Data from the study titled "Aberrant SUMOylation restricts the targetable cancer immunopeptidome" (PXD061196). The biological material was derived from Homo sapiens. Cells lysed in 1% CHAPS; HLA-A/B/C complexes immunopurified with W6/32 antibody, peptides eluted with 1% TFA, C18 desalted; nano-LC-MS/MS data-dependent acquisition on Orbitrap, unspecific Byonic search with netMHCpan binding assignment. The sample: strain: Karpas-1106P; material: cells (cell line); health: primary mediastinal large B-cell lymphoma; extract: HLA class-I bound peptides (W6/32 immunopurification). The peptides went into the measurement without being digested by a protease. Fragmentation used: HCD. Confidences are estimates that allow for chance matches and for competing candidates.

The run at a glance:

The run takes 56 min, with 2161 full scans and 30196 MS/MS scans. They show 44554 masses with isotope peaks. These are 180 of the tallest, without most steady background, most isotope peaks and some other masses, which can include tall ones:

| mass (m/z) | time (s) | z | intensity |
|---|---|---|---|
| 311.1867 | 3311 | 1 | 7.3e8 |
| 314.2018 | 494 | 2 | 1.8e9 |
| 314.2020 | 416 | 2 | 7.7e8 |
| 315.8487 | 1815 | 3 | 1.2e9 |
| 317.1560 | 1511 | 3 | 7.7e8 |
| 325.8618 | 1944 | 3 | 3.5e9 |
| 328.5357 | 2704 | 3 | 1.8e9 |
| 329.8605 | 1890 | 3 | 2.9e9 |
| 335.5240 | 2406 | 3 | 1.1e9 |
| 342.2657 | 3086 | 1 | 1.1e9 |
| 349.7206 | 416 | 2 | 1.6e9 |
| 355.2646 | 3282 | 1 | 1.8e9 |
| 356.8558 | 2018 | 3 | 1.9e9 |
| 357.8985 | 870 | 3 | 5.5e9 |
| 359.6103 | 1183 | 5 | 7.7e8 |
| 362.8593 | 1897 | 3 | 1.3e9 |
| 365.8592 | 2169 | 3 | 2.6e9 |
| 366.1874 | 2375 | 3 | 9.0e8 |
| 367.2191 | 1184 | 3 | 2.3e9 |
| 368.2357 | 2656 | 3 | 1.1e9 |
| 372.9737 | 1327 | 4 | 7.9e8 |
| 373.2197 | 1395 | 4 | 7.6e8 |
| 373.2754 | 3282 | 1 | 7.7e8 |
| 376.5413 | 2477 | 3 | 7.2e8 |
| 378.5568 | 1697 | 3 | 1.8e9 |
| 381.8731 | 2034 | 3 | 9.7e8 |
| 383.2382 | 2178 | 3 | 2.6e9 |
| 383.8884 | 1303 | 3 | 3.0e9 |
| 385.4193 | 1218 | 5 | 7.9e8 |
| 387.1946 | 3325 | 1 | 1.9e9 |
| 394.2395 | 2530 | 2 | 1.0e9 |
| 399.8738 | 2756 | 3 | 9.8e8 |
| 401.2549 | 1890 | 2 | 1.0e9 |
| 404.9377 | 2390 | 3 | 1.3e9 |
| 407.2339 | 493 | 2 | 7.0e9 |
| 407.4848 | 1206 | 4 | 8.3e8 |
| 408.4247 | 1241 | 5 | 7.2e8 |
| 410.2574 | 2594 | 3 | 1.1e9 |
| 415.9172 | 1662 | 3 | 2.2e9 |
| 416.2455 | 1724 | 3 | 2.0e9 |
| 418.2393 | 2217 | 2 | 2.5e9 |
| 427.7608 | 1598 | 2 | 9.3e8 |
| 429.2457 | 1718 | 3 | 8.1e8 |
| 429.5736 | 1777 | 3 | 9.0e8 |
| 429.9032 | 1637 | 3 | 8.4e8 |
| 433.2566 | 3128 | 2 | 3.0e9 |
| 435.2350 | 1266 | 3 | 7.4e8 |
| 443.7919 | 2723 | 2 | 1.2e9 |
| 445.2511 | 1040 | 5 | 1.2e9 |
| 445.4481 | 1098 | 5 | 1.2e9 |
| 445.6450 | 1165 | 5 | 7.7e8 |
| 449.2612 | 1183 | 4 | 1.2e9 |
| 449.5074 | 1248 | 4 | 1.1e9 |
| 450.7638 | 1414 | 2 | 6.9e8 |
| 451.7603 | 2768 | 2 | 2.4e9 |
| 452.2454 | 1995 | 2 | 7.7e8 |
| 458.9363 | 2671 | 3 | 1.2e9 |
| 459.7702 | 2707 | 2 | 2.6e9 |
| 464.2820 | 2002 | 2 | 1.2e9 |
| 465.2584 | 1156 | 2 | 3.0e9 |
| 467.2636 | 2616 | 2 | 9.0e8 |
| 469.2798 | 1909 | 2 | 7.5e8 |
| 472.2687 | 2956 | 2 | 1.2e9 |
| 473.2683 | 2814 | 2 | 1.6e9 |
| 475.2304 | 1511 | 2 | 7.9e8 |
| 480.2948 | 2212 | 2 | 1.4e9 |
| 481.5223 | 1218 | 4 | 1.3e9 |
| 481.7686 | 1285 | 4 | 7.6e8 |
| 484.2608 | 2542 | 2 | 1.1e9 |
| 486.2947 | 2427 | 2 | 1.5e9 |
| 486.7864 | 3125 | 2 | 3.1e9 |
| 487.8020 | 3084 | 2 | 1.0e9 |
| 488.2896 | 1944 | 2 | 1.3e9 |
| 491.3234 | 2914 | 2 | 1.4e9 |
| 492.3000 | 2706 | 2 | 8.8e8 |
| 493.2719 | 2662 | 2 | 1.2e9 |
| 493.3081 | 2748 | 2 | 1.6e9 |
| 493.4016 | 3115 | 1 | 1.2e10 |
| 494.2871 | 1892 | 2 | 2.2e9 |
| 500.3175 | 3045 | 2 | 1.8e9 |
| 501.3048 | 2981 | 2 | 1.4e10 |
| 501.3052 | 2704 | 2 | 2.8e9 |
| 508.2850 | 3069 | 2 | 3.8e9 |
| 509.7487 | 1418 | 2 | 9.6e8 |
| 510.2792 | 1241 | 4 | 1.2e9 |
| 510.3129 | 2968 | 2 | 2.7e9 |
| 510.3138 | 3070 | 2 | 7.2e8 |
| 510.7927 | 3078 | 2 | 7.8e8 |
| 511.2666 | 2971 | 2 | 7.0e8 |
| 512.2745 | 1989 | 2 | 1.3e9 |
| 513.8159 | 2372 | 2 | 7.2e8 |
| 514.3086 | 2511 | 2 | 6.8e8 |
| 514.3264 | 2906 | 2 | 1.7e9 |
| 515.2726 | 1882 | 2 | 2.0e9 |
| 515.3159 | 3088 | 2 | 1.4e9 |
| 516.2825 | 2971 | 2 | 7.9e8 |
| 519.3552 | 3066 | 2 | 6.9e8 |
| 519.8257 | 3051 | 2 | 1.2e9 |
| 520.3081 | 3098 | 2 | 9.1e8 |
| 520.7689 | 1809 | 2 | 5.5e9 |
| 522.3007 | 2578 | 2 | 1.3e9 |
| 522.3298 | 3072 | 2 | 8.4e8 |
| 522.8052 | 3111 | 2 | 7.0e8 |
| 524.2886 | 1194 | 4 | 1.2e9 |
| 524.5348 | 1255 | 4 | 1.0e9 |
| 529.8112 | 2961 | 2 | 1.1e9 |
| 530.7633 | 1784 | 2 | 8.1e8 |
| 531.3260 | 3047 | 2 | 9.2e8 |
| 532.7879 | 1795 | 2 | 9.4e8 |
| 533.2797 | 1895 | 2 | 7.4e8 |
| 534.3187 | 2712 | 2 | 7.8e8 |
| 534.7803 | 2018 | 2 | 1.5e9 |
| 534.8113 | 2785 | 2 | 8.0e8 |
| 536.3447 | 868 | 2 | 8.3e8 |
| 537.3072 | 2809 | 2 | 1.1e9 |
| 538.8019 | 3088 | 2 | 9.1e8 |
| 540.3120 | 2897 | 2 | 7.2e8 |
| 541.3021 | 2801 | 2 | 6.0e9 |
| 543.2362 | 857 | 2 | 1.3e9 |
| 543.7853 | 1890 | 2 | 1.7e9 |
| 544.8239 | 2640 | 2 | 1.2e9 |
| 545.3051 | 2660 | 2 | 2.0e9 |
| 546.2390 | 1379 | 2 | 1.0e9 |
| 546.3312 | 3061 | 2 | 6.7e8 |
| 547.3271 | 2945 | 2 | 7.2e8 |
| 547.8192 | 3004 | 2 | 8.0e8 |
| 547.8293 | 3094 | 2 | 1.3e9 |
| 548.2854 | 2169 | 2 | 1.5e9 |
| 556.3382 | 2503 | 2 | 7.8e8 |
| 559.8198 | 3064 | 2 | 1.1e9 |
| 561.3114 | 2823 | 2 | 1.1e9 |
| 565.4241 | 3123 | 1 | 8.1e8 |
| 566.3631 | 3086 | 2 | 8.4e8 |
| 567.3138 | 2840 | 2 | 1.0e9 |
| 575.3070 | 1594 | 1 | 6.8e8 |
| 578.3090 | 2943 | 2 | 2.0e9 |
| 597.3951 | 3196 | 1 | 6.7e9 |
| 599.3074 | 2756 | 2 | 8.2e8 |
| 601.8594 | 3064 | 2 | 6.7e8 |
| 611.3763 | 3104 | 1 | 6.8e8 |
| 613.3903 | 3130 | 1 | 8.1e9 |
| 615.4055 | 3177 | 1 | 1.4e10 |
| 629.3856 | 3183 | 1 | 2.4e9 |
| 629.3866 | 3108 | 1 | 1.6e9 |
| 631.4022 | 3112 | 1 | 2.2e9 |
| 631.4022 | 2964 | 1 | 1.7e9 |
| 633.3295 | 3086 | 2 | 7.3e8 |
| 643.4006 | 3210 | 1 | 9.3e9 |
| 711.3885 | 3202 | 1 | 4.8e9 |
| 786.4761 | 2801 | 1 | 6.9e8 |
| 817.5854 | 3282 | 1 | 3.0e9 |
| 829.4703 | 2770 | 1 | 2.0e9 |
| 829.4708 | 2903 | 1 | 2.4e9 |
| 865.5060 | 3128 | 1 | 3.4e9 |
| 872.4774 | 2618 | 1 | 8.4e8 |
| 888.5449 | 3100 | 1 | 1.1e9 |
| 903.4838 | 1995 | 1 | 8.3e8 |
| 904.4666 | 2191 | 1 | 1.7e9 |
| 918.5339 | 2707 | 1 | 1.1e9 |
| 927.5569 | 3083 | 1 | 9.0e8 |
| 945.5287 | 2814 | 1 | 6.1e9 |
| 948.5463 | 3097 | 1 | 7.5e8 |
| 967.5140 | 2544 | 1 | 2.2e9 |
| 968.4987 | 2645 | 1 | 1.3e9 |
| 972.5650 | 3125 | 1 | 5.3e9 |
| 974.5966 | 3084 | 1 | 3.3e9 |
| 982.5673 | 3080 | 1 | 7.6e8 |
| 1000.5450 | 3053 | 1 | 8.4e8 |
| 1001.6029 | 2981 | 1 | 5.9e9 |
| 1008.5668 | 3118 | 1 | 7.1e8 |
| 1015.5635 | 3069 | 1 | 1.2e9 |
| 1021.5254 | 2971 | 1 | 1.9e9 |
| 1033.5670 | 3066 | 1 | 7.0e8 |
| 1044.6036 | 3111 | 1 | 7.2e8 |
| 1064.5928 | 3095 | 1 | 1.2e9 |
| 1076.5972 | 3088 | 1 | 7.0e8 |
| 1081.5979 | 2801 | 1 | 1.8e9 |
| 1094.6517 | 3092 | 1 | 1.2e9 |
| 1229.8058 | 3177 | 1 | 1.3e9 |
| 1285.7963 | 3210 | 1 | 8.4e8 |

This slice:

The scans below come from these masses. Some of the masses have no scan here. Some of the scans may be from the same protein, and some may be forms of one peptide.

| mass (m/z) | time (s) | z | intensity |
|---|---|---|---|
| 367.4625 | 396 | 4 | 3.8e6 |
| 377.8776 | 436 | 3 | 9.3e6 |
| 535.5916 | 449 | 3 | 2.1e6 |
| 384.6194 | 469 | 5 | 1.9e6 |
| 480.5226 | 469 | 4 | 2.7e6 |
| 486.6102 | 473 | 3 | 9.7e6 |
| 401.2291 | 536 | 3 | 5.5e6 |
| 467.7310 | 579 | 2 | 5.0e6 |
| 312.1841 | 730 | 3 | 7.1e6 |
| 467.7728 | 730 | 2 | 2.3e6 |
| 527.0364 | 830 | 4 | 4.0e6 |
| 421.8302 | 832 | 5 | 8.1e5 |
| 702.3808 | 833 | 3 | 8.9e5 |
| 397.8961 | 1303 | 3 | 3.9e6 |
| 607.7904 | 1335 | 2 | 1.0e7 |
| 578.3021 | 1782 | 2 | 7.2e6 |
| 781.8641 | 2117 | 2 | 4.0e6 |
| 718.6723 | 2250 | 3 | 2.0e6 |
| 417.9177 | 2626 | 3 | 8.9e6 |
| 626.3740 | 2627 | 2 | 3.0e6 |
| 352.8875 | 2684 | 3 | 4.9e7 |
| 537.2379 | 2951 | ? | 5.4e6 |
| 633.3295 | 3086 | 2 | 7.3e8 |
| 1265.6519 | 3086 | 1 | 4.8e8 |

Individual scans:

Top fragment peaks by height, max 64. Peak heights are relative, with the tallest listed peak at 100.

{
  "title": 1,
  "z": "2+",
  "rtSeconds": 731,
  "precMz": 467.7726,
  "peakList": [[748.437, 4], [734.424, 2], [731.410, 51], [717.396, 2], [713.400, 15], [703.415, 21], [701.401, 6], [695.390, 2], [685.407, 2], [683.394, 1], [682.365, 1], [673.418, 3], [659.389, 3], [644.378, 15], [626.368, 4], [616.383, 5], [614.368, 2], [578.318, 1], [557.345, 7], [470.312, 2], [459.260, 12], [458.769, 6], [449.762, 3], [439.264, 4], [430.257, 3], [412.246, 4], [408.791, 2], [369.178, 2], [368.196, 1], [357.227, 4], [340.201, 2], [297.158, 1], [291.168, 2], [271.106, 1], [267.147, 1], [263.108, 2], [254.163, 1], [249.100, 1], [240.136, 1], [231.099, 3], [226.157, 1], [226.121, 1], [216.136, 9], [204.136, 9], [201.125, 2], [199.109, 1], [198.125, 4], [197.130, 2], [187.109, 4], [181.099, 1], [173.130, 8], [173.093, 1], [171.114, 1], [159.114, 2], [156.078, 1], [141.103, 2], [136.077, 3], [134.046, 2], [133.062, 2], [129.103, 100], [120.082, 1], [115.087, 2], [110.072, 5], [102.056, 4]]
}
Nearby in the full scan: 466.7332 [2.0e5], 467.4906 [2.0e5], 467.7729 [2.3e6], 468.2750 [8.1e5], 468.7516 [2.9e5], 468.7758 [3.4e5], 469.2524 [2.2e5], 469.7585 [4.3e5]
Proposed sequence: SLRISSSKG
Certainty: 0.99
Runners-up: -
From: Keratin, type I cytoskeletal 10 (KRT10, P13645) (or a close relative), a common contaminant
What each peak is: a2 173.130, y2-NH3 187.109, SK-H2O internal 198.125, b2 201.125, y2 204.136, SK internal 216.136, y3 291.168, b3-NH3 340.201, b3 357.227, b8²⁺ 430.257, prec-H2O²⁺ 458.769, prec-NH3²⁺ 459.260, b4 470.312, b5 557.345, y6 578.318, a6 616.383, b6-H2O 626.368, b6 644.378, a7 703.415, b7-H2O 713.400, y7-NH3 717.396, b7 731.410, y7 734.424

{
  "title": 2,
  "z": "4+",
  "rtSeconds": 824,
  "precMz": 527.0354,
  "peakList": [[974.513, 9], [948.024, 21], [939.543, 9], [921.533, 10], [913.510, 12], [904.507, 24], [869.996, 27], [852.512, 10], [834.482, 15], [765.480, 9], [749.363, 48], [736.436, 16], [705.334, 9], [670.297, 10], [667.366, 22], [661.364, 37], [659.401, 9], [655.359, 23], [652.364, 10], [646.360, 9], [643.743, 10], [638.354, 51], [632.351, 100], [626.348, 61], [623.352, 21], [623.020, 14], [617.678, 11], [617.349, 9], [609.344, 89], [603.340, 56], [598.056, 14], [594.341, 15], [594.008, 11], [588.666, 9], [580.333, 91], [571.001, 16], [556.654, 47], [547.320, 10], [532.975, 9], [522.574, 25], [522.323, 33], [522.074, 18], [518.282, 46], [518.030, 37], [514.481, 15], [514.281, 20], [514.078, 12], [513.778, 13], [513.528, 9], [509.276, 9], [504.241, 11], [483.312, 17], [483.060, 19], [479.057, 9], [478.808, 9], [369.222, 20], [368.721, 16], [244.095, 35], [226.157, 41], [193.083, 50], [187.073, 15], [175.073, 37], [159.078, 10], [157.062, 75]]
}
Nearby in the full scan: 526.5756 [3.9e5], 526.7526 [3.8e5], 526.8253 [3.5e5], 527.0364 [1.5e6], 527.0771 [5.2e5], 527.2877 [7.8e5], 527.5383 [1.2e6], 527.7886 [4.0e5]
Proposed sequence: GFREGTTPKPKRAAVAASSSS
Certainty: 0.90
Runners-up: -
From: Large ribosomal subunit protein eL37 (RPL37, P61927)
What each peak is: y2-H2O 175.073, y2 193.083, y11-NH3²⁺ 509.276, b15³⁺ 532.975, b16³⁺ 556.654, b17³⁺ 580.333, b18³⁺ 609.344, b19³⁺ 638.354, b20³⁺ 667.366, b7 749.363, b16²⁺ 834.482, b17²⁺ 869.996, b18-H2O²⁺ 904.507, b18²⁺ 913.510, b19-H2O²⁺ 948.024, b9 974.513

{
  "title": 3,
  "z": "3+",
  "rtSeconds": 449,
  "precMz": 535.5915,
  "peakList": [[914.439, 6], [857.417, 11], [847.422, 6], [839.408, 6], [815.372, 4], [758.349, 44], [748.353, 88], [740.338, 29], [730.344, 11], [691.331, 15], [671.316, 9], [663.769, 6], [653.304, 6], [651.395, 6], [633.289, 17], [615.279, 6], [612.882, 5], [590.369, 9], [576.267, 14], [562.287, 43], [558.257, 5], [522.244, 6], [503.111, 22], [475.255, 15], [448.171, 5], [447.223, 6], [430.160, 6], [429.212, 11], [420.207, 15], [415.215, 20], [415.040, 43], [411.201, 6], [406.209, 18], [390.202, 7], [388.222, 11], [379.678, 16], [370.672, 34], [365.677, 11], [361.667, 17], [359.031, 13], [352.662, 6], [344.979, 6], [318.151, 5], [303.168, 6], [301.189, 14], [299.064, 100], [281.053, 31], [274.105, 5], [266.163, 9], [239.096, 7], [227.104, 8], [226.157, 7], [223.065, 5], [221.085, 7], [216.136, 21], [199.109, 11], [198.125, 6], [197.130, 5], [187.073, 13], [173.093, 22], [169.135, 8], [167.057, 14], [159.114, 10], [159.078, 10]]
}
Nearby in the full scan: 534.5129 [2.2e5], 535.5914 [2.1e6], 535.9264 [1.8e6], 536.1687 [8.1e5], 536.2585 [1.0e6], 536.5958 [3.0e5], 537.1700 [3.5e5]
Proposed sequence: HKSSSSGSVGESSSKGP
Certainty: 0.99
Runners-up: -
From: Keratin, type I cytoskeletal 10 (KRT10, P13645) (or a close relative), a common contaminant
What each peak is: GE-CO internal 159.078, y2 173.093, GE internal 187.073, KS-H2O internal 198.125, KS internal 216.136, b2 266.163, GES internal 274.105, y3 301.189, KSS internal 303.168, y8-H2O²⁺ 365.677, b8-H2O²⁺ 370.672, b8²⁺ 379.678, y4 388.222, KSSS internal 390.202, b9-H2O²⁺ 420.207, b9²⁺ 429.212, y5 475.255, b11²⁺ 522.244, y6 562.287, b7-H2O 653.304, b7 671.316, y7 691.331, y8-H2O 730.344, b8-H2O 740.338, y8 748.353, b8 758.349, b9-H2O 839.408, y9 847.422, b9 857.417, b10 914.439

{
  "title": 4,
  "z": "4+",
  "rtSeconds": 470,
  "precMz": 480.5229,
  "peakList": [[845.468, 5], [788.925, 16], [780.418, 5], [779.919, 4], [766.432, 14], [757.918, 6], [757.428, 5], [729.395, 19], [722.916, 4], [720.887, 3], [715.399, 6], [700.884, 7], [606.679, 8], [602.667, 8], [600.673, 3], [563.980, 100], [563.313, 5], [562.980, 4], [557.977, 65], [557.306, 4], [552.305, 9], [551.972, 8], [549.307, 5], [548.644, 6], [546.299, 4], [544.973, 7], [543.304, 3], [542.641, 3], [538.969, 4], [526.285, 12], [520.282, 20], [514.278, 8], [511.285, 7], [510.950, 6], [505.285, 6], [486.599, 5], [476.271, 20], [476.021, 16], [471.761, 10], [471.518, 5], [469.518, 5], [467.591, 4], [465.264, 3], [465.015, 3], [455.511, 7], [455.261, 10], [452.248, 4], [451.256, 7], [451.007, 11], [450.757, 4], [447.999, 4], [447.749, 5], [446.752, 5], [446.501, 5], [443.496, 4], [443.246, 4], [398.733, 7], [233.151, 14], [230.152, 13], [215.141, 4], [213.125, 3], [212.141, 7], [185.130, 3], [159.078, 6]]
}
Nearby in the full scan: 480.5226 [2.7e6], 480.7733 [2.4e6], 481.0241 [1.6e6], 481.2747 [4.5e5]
Proposed sequence: TKGTSSFGKRRNKTHTL
Certainty: 0.90
Runners-up: -
From: Large ribosomal subunit protein eL37 (RPL37, P61927)
What each peak is: b2-H2O 212.141, b2-NH3 213.125, y2-H2O 215.141, b2 230.152, y2 233.151, y16⁴⁺ 455.261, y16⁴⁺+i 455.511, prec-H2O⁴⁺ 476.021, prec-NH3⁴⁺ 476.271, y13³⁺ 511.285, y14³⁺ 544.973, b15³⁺ 562.980, b15³⁺+i 563.313, y15³⁺ 563.980, y16³⁺ 606.679, y12²⁺ 722.916, y13-H2O²⁺ 757.428, y13-NH3²⁺ 757.918, y13²⁺ 766.432, y15²⁺ 845.468

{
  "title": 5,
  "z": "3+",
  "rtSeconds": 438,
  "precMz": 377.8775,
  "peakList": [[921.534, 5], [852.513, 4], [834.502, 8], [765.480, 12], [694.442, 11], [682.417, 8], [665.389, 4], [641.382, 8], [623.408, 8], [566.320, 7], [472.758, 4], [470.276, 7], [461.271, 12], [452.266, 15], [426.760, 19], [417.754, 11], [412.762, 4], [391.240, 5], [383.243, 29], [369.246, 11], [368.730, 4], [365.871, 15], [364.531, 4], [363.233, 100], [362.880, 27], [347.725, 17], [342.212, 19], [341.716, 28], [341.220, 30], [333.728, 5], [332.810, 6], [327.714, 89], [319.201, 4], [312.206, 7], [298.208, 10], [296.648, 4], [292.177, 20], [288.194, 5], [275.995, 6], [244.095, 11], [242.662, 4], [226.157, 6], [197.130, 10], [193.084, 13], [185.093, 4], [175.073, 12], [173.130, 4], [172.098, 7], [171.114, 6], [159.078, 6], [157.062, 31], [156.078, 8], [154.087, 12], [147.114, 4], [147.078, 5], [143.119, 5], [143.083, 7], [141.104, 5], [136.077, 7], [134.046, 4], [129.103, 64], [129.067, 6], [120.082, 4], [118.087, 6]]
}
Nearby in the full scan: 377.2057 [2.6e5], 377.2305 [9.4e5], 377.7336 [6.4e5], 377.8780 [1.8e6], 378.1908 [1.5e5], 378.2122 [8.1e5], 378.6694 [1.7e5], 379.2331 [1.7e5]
Compared with scan 2, this peptide measures about 973.50 Da lighter. The peaks in common include that scan's y2. Moved by the same mass, divided by the ion's charge: scan 2's b16²⁺ to 347.725 (b7²⁺ here), b17²⁺ to 383.243 (b8²⁺ here), b18²⁺ to 426.760 (b9²⁺ here).
Proposed sequence: PKRAAVAASSSS
Certainty: 0.98
Runners-up: -
From: Large ribosomal subunit protein eL37 (RPL37, P61927)
What each peak is: y2-H2O 175.073, y2 193.084, b2 226.157, b6²⁺ 312.206, b7²⁺ 347.725, b8²⁺ 383.243, b9-H2O²⁺ 417.754, b9²⁺ 426.760, b10-H2O²⁺ 461.271, b10²⁺ 470.276, b6 623.408, b7 694.442, b8 765.480, b9-H2O 834.502, b9 852.513, b10-H2O 921.534

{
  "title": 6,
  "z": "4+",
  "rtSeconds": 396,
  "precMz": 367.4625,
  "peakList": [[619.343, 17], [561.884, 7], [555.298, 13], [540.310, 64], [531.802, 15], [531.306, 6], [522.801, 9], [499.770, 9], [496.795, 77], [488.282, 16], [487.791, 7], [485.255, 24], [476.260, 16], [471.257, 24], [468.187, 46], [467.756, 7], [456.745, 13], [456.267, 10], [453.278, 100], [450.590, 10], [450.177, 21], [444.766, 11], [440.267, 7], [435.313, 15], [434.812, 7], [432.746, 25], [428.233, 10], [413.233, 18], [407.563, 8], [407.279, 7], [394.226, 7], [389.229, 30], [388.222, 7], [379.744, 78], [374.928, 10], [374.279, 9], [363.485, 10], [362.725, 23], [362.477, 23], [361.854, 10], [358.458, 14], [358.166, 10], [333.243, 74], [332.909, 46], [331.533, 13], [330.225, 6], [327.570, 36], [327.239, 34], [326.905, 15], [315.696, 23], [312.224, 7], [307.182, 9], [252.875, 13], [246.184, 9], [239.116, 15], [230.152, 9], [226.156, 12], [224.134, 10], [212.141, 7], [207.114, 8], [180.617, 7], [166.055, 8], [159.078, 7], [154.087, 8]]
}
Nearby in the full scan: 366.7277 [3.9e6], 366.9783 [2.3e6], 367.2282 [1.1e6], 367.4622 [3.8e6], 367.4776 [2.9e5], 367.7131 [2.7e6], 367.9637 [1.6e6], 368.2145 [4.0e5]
Relative to scan 4, the neutral mass is about 452.24 Da lighter. Shared peaks include scan 4's b2. Shifted by that mass, divided by the ion's charge: that scan's y12²⁺ to 496.795 (y8²⁺ here), y13²⁺ to 540.310 (y9²⁺ here), y14³⁺ to 394.226 (y10³⁺ here), y15²⁺ to 619.343 (y11²⁺ here), y15³⁺ to 413.233 (y11³⁺ here).
Proposed sequence: TKGTSSFGKRRNK
Certainty: 0.99
Runners-up: -
From: Large ribosomal subunit protein eL37 (RPL37, P61927)
What each peak is: b2-H2O 212.141, b2 230.152, y8³⁺ 331.533, y6²⁺ 379.744, b4 388.222, y10³⁺ 394.226, y11³⁺ 413.233, y7-NH3²⁺ 444.766, y7²⁺ 453.278, y8-H2O²⁺ 487.791, y8-NH3²⁺ 488.282, y8²⁺ 496.795, y9-H2O²⁺ 531.306, y9-NH3²⁺ 531.802, y9²⁺ 540.310, y11²⁺ 619.343

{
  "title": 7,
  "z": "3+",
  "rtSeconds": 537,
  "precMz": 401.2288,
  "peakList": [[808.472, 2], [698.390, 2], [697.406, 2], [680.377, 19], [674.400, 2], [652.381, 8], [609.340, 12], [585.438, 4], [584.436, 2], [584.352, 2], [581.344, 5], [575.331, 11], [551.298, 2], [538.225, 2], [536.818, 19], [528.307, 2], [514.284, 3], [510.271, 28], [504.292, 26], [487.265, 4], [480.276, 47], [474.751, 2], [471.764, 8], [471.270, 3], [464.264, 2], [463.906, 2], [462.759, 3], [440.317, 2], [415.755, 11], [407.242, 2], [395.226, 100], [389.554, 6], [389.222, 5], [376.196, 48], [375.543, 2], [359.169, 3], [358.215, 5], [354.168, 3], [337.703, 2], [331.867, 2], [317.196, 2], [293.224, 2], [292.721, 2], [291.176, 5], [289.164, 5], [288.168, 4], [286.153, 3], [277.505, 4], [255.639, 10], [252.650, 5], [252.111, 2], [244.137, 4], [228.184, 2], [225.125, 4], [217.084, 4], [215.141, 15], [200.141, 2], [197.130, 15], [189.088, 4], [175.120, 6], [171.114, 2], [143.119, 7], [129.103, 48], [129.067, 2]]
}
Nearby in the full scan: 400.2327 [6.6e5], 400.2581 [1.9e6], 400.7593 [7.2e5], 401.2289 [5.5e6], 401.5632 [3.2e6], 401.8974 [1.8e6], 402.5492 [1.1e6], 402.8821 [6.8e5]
Proposed sequence: ELERVAKSNR
Certainty: 0.99
Runners-up: -
From: Small ribosomal subunit protein uS7 (RPS5, P46782)
What each peak is: VA-CO internal 143.119, VA internal 171.114, y1 175.120, AK internal 200.141, a2 215.141, b2-H2O 225.125, y4-NH3²⁺ 244.137, y4²⁺ 252.650, b4-H2O²⁺ 255.639, y7³⁺ 277.505, ER internal 286.153, y5²⁺ 288.168, y2 289.164, y6²⁺ 337.703, b3-H2O 354.168, y9³⁺ 358.215, y3-NH3 359.169, y3 376.196, prec-H2O³⁺ 395.226, y7-NH3²⁺ 407.242, y7²⁺ 415.755, y8-H2O²⁺ 471.270, y8-NH3²⁺ 471.764, y8²⁺ 480.276, y4-NH3 487.265, y4 504.292, b4-H2O 510.271, b9²⁺ 514.284, y9-NH3²⁺ 528.307, y9²⁺ 536.818, y5 575.331, b5-H2O 609.340, y6 674.400, b6-H2O 680.377, b6 698.390, b7-H2O 808.472

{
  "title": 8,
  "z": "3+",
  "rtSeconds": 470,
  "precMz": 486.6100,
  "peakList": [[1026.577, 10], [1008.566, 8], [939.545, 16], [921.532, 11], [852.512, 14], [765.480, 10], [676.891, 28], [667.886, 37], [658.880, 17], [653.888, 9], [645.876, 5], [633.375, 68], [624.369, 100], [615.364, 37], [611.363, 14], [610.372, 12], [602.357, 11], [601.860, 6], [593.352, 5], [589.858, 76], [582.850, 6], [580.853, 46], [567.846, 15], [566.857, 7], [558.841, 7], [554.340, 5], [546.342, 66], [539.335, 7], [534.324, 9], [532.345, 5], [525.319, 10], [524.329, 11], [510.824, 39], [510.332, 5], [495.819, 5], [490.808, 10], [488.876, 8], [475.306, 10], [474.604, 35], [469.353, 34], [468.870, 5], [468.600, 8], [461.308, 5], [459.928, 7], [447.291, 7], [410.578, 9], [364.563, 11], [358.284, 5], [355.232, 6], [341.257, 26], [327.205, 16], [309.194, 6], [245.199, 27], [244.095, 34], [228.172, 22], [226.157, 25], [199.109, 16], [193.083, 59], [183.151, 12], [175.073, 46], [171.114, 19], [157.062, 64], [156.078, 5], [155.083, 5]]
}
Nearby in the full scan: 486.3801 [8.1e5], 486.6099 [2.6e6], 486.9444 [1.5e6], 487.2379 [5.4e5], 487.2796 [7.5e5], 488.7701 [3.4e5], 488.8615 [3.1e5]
Against scan 5, this peptide measures about 326.20 Da heavier. Recurring here: that scan's y2. Shifted by that mass, divided by the ion's charge: scan 5's b6²⁺ to 475.306 (b9²⁺ here), b7²⁺ to 510.824 (b10²⁺ here), b8²⁺ to 546.342 (b11²⁺ here), b9²⁺ to 589.858 (b12²⁺ here), b10²⁺ to 633.375 (b13²⁺ here).
Proposed sequence: TPKPKRAAVAASSSS
Certainty: 0.99
Runners-up: -
From: Large ribosomal subunit protein eL37 (RPL37, P61927)
What each peak is: a2 171.114, y2-H2O 175.073, y2 193.083, b2 199.109, PK internal 226.157, b3-H2O 309.194, b3 327.205, b9²⁺ 475.306, b10²⁺ 510.824, b11²⁺ 546.342, b12-H2O²⁺ 580.853, b12²⁺ 589.858, b13-H2O²⁺ 624.369, b13²⁺ 633.375, b14-H2O²⁺ 667.886, b14²⁺ 676.891

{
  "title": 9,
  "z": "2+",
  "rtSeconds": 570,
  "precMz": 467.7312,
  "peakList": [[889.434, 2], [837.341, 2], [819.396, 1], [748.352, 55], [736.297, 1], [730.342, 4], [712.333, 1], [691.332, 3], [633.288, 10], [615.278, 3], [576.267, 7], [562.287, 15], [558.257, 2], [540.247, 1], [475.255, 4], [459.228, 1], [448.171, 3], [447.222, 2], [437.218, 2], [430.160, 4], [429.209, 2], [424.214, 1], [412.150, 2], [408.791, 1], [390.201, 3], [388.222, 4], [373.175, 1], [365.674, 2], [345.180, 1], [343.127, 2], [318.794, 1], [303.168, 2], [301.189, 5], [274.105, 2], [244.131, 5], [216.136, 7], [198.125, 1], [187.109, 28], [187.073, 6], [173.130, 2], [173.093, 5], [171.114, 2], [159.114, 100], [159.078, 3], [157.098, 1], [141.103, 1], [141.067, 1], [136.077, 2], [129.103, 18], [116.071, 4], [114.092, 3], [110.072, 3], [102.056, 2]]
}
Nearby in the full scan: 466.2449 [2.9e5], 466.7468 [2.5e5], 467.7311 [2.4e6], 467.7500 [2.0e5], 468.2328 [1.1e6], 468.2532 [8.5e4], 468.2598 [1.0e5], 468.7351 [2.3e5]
Compared with scan 3, this peptide measures about 670.30 Da lighter. Shared peaks include that scan's y2, y3, y4, y5, y6, y7 and y8. Moved by the same mass: scan 3's b9 to 187.109 (b2 here), b10 to 244.131 (b3 here).
Proposed sequence: SVGESSSKGP
Certainty: 0.99
Runners-up: -
From: Keratin, type I cytoskeletal 10 (KRT10, P13645) (or a close relative), a common contaminant
What each peak is: imm(E) 102.056, y1 116.071, VG-CO internal 129.103, VG internal 157.098, GE-CO internal 159.078, a2 159.114, y2 173.093, GE internal 187.073, b2 187.109, a3 216.136, b3 244.131, GES internal 274.105, y3 301.189, SSK internal 303.168, a4 345.180, y8-H2O²⁺ 365.674, b4 373.175, y4 388.222, SSSK internal 390.201, y9²⁺ 424.214, y5 475.255, y6 562.287, y7 691.332, y8-H2O 730.342, y8 748.352, b9 819.396

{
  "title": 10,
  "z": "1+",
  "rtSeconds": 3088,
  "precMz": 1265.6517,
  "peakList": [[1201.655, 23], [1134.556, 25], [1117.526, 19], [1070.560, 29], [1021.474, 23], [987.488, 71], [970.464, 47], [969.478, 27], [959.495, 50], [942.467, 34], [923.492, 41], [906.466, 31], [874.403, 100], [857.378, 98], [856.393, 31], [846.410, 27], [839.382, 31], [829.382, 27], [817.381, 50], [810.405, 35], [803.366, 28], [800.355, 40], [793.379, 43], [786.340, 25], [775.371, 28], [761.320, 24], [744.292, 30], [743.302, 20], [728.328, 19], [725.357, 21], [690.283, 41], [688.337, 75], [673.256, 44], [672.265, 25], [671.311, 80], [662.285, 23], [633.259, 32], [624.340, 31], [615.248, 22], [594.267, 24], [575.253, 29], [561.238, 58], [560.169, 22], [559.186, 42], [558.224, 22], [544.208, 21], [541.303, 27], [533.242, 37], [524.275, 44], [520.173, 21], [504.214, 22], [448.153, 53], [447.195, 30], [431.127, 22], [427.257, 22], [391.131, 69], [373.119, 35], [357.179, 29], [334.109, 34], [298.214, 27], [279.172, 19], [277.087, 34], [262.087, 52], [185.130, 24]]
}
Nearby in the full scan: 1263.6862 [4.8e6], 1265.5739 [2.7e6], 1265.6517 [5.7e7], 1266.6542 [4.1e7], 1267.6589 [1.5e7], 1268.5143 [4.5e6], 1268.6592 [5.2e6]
Proposed sequence: ALLENM(ox)EGLFL
Certainty: 0.99
Runners-up: -
From: Coatomer subunit zeta-1 (COPZ1, P61923)
What each peak is: b2 185.130, y2 279.172, b3 298.214, M(ox)EG internal 334.109, LEN internal 357.179, ENM(ox)-H2O internal 373.119, ENM(ox) internal 391.131, b4 427.257, M(ox)EGL internal 447.195, NM(ox)EG internal 448.153, LENM(ox) internal 504.214, ENM(ox)E internal 520.173, b5-NH3 524.275, b5 541.303, b6-CH4SO 624.340, b6-NH3 671.311, b6 688.337, y6 725.357, b7-NH3 800.355, b8-CH4SO 810.405, b7 817.381, a8 846.410, b8-H2O 856.393, b8-NH3 857.378, b8 874.403, b9-CH4SO 923.492, a9 959.495, b9-H2O 969.478, b9-NH3 970.464, b9 987.488, b10-CH4SO 1070.560, b10-NH3 1117.526, b10 1134.556, prec-CH4SO 1201.655

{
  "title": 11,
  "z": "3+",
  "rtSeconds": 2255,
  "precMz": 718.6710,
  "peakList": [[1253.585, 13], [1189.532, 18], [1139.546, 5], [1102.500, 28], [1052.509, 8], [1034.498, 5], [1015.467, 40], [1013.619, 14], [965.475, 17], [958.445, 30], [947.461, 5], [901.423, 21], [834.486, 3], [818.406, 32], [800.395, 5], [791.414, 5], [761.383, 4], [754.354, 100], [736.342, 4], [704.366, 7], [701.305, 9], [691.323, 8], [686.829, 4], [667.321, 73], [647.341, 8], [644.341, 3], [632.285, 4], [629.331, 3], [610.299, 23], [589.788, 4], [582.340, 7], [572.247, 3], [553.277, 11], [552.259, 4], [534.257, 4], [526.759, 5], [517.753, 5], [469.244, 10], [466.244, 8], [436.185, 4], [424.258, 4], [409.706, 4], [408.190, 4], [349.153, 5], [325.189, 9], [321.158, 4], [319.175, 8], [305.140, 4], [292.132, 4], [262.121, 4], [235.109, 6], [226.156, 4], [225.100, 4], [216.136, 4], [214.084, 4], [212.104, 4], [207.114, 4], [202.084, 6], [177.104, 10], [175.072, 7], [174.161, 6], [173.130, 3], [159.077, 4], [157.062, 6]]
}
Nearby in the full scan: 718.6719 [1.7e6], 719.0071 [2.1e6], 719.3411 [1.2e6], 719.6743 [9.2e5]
Proposed sequence: SSSKGSLGGGFSSGGFSGGSFSRG
Certainty: 0.99
Runners-up: -
From: Keratin, type I cytoskeletal 10 (KRT10, P13645) (or a close relative), a common contaminant
What each peak is: b2-H2O 157.062, b2 175.072, SGG internal 202.084, FS-CO internal 207.114, SK internal 216.136, FS internal 235.109, GGF internal 262.121, GFS internal 292.132, y3 319.175, GGFS internal 349.153, b10²⁺ 409.706, y4 466.244, b12-H2O²⁺ 517.753, b12²⁺ 526.759, b6 534.257, y5 553.277, y6 610.299, b7-H2O 629.331, b7 647.341, y7 667.321, b8 704.366, y8-H2O 736.342, y8 754.354, b9 761.383, b10-H2O 800.395, b10 818.406, y9 901.423, b11-H2O 947.461, y10 958.445, b11 965.475, y11 1015.467, b12-H2O 1034.498, b12 1052.509, y12 1102.500, b13 1139.546, y13 1189.532, b15 1253.585

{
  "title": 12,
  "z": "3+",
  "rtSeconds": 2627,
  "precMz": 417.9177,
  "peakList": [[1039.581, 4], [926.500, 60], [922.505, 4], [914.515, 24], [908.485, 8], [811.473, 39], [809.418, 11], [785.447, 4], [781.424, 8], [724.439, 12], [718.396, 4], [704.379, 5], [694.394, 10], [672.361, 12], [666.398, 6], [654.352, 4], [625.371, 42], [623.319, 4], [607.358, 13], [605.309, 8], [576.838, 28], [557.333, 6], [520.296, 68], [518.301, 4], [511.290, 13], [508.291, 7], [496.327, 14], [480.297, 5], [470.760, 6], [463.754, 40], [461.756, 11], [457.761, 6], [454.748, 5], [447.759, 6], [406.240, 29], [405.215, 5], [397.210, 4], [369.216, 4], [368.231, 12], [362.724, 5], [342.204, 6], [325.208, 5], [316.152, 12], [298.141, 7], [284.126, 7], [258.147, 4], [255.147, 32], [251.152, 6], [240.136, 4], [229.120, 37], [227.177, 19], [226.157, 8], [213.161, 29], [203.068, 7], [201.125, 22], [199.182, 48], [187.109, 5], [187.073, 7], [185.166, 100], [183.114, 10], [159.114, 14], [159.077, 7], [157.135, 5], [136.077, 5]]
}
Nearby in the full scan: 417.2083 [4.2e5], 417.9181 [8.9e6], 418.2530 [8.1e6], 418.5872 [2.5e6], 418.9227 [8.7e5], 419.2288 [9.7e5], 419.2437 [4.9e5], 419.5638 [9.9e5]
Proposed sequence: VLLDSVEKLHV
Certainty: 0.99
Runners-up: -
From: Vacuolar protein sorting-associated protein 8 homolog (VPS8, Q8N3P4)
What each peak is: SV-CO internal 159.114, a2 185.166, SV internal 187.109, LL-CO internal 199.182, LD-CO internal 201.125, DS internal 203.068, b2 213.161, LL internal 227.177, LD internal 229.120, EK-H2O internal 240.136, LH internal 251.152, y2 255.147, EK internal 258.147, LDS-H2O internal 298.141, LDS internal 316.152, LLD internal 342.204, y6²⁺ 362.724, y3 368.231, y7²⁺ 406.240, y8-H2O²⁺ 454.748, y8²⁺ 463.754, y4 496.327, EKLH internal 508.291, y9-H2O²⁺ 511.290, y9²⁺ 520.296, y10²⁺ 576.838, y5-H2O 607.358, y5 625.371, y6 724.439, y7 811.473, y8-H2O 908.485, y8 926.500, y9 1039.581

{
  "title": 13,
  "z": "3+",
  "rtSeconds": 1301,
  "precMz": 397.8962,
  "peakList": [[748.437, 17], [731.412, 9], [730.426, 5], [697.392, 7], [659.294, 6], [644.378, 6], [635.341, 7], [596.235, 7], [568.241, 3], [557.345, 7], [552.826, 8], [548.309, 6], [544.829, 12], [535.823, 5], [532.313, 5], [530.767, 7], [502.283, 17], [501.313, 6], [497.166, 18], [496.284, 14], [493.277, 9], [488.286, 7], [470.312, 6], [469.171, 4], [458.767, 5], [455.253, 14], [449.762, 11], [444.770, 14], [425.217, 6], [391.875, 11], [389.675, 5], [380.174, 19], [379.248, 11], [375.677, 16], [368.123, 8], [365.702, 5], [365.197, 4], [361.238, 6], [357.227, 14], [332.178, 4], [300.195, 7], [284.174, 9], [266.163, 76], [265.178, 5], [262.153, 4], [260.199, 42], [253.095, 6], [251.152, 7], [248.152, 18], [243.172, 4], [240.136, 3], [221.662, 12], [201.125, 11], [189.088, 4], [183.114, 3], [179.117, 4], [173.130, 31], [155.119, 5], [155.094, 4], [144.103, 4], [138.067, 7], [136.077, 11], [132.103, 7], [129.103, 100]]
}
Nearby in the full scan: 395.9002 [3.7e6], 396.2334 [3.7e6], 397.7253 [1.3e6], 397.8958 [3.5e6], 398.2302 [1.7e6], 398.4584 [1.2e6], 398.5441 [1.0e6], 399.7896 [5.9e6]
Against scan 1, this peptide measures about 257.14 Da heavier. Shared peaks include that scan's b2, b3, b4, b5, b6 and b7. Moved by the same mass: that scan's y3 to 548.309 (y6 here).
Proposed sequence: SLRISSSKGSLG
Certainty: 0.99
Runners-up: -
From: Keratin, type I cytoskeletal 10 (KRT10, P13645) (or a close relative), a common contaminant
What each peak is: a2 173.130, b3²⁺ 179.117, b2-H2O 183.114, b2 201.125, b3 357.227, b9-H2O²⁺ 449.762, b9²⁺ 458.767, b4 470.312, b10-H2O²⁺ 493.277, y10²⁺ 496.284, b10²⁺ 502.283, y6 548.309, y11²⁺ 552.826, b5 557.345, y7 635.341, b6 644.378, b7 731.412

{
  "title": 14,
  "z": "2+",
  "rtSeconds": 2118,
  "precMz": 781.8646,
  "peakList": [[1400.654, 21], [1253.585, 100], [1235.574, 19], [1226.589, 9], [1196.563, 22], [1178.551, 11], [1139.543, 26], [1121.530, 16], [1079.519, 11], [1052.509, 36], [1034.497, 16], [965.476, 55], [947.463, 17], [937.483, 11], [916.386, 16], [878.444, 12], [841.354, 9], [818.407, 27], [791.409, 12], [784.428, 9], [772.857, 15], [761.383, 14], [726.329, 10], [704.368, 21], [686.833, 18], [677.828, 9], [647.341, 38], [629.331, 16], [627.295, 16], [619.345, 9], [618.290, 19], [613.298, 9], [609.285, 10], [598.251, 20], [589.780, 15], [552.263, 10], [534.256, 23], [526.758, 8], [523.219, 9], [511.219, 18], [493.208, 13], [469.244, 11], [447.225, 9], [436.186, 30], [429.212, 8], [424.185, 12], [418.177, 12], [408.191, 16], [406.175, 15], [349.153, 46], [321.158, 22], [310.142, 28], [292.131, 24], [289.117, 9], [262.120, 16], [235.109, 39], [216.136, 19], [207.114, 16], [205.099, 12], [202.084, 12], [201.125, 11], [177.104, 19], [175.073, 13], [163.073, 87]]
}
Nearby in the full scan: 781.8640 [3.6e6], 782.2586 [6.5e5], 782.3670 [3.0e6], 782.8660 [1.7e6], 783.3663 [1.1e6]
Relative to scan 11, this peptide measures about 591.28 Da lighter. The peaks in common include scan 11's b8, b9, b10, b11, b12, b12²⁺, b13 and b15. Shifted by that mass: scan 11's y8 to 163.073 (y2 here), y9 to 310.142 (y3 here), y11 to 424.185 (y5 here), y12 to 511.219 (y6 here), y13 to 598.251 (y7 here).
Proposed sequence: SSSKGSLGGGFSSGGFSG
Certainty: 0.99
Runners-up: -
From: Keratin, type I cytoskeletal 10 (KRT10, P13645) (or a close relative), a common contaminant
What each peak is: y2 163.073, b2 175.073, GF-CO internal 177.104, SL internal 201.125, SGG internal 202.084, GF internal 205.099, FS-CO internal 207.114, SK internal 216.136, FS internal 235.109, GGF internal 262.120, SSGG internal 289.117, y3-H2O 292.131, y3 310.142, y4-H2O 349.153, y5-H2O 406.175, y5 424.185, b5-H2O 429.212, b5 447.225, y6-H2O 493.208, y6 511.219, b12²⁺ 526.758, b6 534.256, b14-H2O²⁺ 589.780, y7 598.251, b15-H2O²⁺ 618.290, a7 619.345, b15²⁺ 627.295, b7-H2O 629.331, b7 647.341, b8 704.368, b9 761.383, prec-H2O²⁺ 772.857, b10 818.407, y10-H2O 841.354, y11 916.386, a11 937.483, b11-H2O 947.463, b11 965.476, b12-H2O 1034.497, b12 1052.509, b13-H2O 1121.530, b13 1139.543, b14-H2O 1178.551, b14 1196.563, b15-H2O 1235.574, b15 1253.585, b16 1400.654

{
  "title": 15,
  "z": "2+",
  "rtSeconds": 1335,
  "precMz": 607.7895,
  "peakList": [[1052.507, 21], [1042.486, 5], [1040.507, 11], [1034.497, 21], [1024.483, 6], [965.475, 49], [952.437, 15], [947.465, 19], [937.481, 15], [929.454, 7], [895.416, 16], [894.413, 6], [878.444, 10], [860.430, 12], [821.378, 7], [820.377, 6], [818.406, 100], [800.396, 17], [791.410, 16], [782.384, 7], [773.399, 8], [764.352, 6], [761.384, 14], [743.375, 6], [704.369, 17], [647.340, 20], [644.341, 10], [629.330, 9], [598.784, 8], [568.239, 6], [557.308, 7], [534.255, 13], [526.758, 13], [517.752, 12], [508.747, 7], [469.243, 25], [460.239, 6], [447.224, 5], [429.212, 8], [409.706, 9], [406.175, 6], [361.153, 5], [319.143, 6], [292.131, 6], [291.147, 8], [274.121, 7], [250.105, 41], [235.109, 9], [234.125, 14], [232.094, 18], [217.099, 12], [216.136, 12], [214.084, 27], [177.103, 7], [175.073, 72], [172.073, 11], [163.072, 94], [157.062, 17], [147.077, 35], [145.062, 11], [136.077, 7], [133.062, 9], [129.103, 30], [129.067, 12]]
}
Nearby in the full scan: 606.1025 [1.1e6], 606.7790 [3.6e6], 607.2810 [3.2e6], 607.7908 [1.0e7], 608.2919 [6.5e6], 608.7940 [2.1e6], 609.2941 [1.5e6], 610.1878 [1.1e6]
Against scan 14, this peptide measures about 348.15 Da lighter. Recurring here: that scan's b7, b8, b9, b10, b11, b12, b12²⁺ and y2. Shifted by that mass: scan 14's y7 to 250.105 (y3 here), y11 to 568.239 (y7 here).
Proposed sequence: SSSKGSLGGGFSSG
Certainty: 0.99
Runners-up: -
From: Keratin, type I cytoskeletal 10 (KRT10, P13645) (or a close relative), a common contaminant
What each peak is: y2-H2O 145.062, a2 147.077, b2-H2O 157.062, y2 163.072, GGG internal 172.073, b2 175.073, SK internal 216.136, FS-H2O internal 217.099, y3-H2O 232.094, FS internal 235.109, y3 250.105, GFS-H2O internal 274.121, GFS internal 292.131, GGGF internal 319.143, b10²⁺ 409.706, b5-H2O 429.212, b5 447.224, b12-H2O²⁺ 517.752, b12²⁺ 526.758, b6 534.255, y7 568.239, prec-H2O²⁺ 598.784, b7-H2O 629.330, b7 647.340, b8 704.369, b9-H2O 743.375, b9 761.384, b10-H2O 800.396, b10 818.406, a11 937.481, b11-H2O 947.465, b11 965.475, b12-H2O 1034.497, y12 1040.507, b12 1052.507

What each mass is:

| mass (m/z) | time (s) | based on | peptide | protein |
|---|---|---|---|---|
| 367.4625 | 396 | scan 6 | TKGTSSFGKRRNK | RPL37 |
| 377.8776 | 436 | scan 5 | PKRAAVAASSSS | RPL37 |
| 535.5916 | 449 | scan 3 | HKSSSSGSVGESSSKGP | KRT10 (or a close relative), a contaminant |
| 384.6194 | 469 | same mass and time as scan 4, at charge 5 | TKGTSSFGKRRNKTHTL | RPL37 |
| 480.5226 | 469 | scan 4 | TKGTSSFGKRRNKTHTL | RPL37 |
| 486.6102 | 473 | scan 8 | TPKPKRAAVAASSSS | RPL37 |
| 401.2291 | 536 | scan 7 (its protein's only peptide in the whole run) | ELERVAKSNR | RPS5 (rests on one peptide) |
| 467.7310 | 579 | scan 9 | SVGESSSKGP | KRT10 (or a close relative), a contaminant |
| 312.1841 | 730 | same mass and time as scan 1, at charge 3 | SLRISSSKG | KRT10 (or a close relative), a contaminant |
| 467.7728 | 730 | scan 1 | SLRISSSKG | KRT10 (or a close relative), a contaminant |
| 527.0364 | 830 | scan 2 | GFREGTTPKPKRAAVAASSSS | RPL37 |
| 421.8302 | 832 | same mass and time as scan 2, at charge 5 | GFREGTTPKPKRAAVAASSSS | RPL37 |
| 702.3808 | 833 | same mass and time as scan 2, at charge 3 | GFREGTTPKPKRAAVAASSSS | RPL37 |
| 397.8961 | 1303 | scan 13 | SLRISSSKGSLG | KRT10 (or a close relative), a contaminant |
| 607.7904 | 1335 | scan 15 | SSSKGSLGGGFSSG | KRT10 (or a close relative), a contaminant |
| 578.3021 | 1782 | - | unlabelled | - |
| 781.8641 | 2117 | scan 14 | SSSKGSLGGGFSSGGFSG | KRT10 (or a close relative), a contaminant |
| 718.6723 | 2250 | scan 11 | SSSKGSLGGGFSSGGFSGGSFSRG | KRT10 (or a close relative), a contaminant |
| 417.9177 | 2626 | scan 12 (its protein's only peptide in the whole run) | VLLDSVEKLHV | VPS8 (rests on one peptide) |
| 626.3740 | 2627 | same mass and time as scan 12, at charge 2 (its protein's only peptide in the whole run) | VLLDSVEKLHV | VPS8 (rests on one peptide) |
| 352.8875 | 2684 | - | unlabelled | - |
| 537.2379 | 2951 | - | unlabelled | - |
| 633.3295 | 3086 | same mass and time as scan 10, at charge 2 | ALLENM(ox)EGLFL | COPZ1 |
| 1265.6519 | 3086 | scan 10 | ALLENM(ox)EGLFL | COPZ1 |

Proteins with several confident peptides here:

- Scans 1, 3, 9, 11, 13, 14 and 15: 7 peptides of Keratin, type I cytoskeletal 10 (KRT10, P13645), a common contaminant. These scans cover residues 33-60 and 566-582 of its 584 residues.
- Scans 2, 4, 5, 6 and 8: 5 peptides of Large ribosomal subunit protein eL37 (RPL37, P61927). These scans cover residues 2-18 and 77-97 of its 97 residues.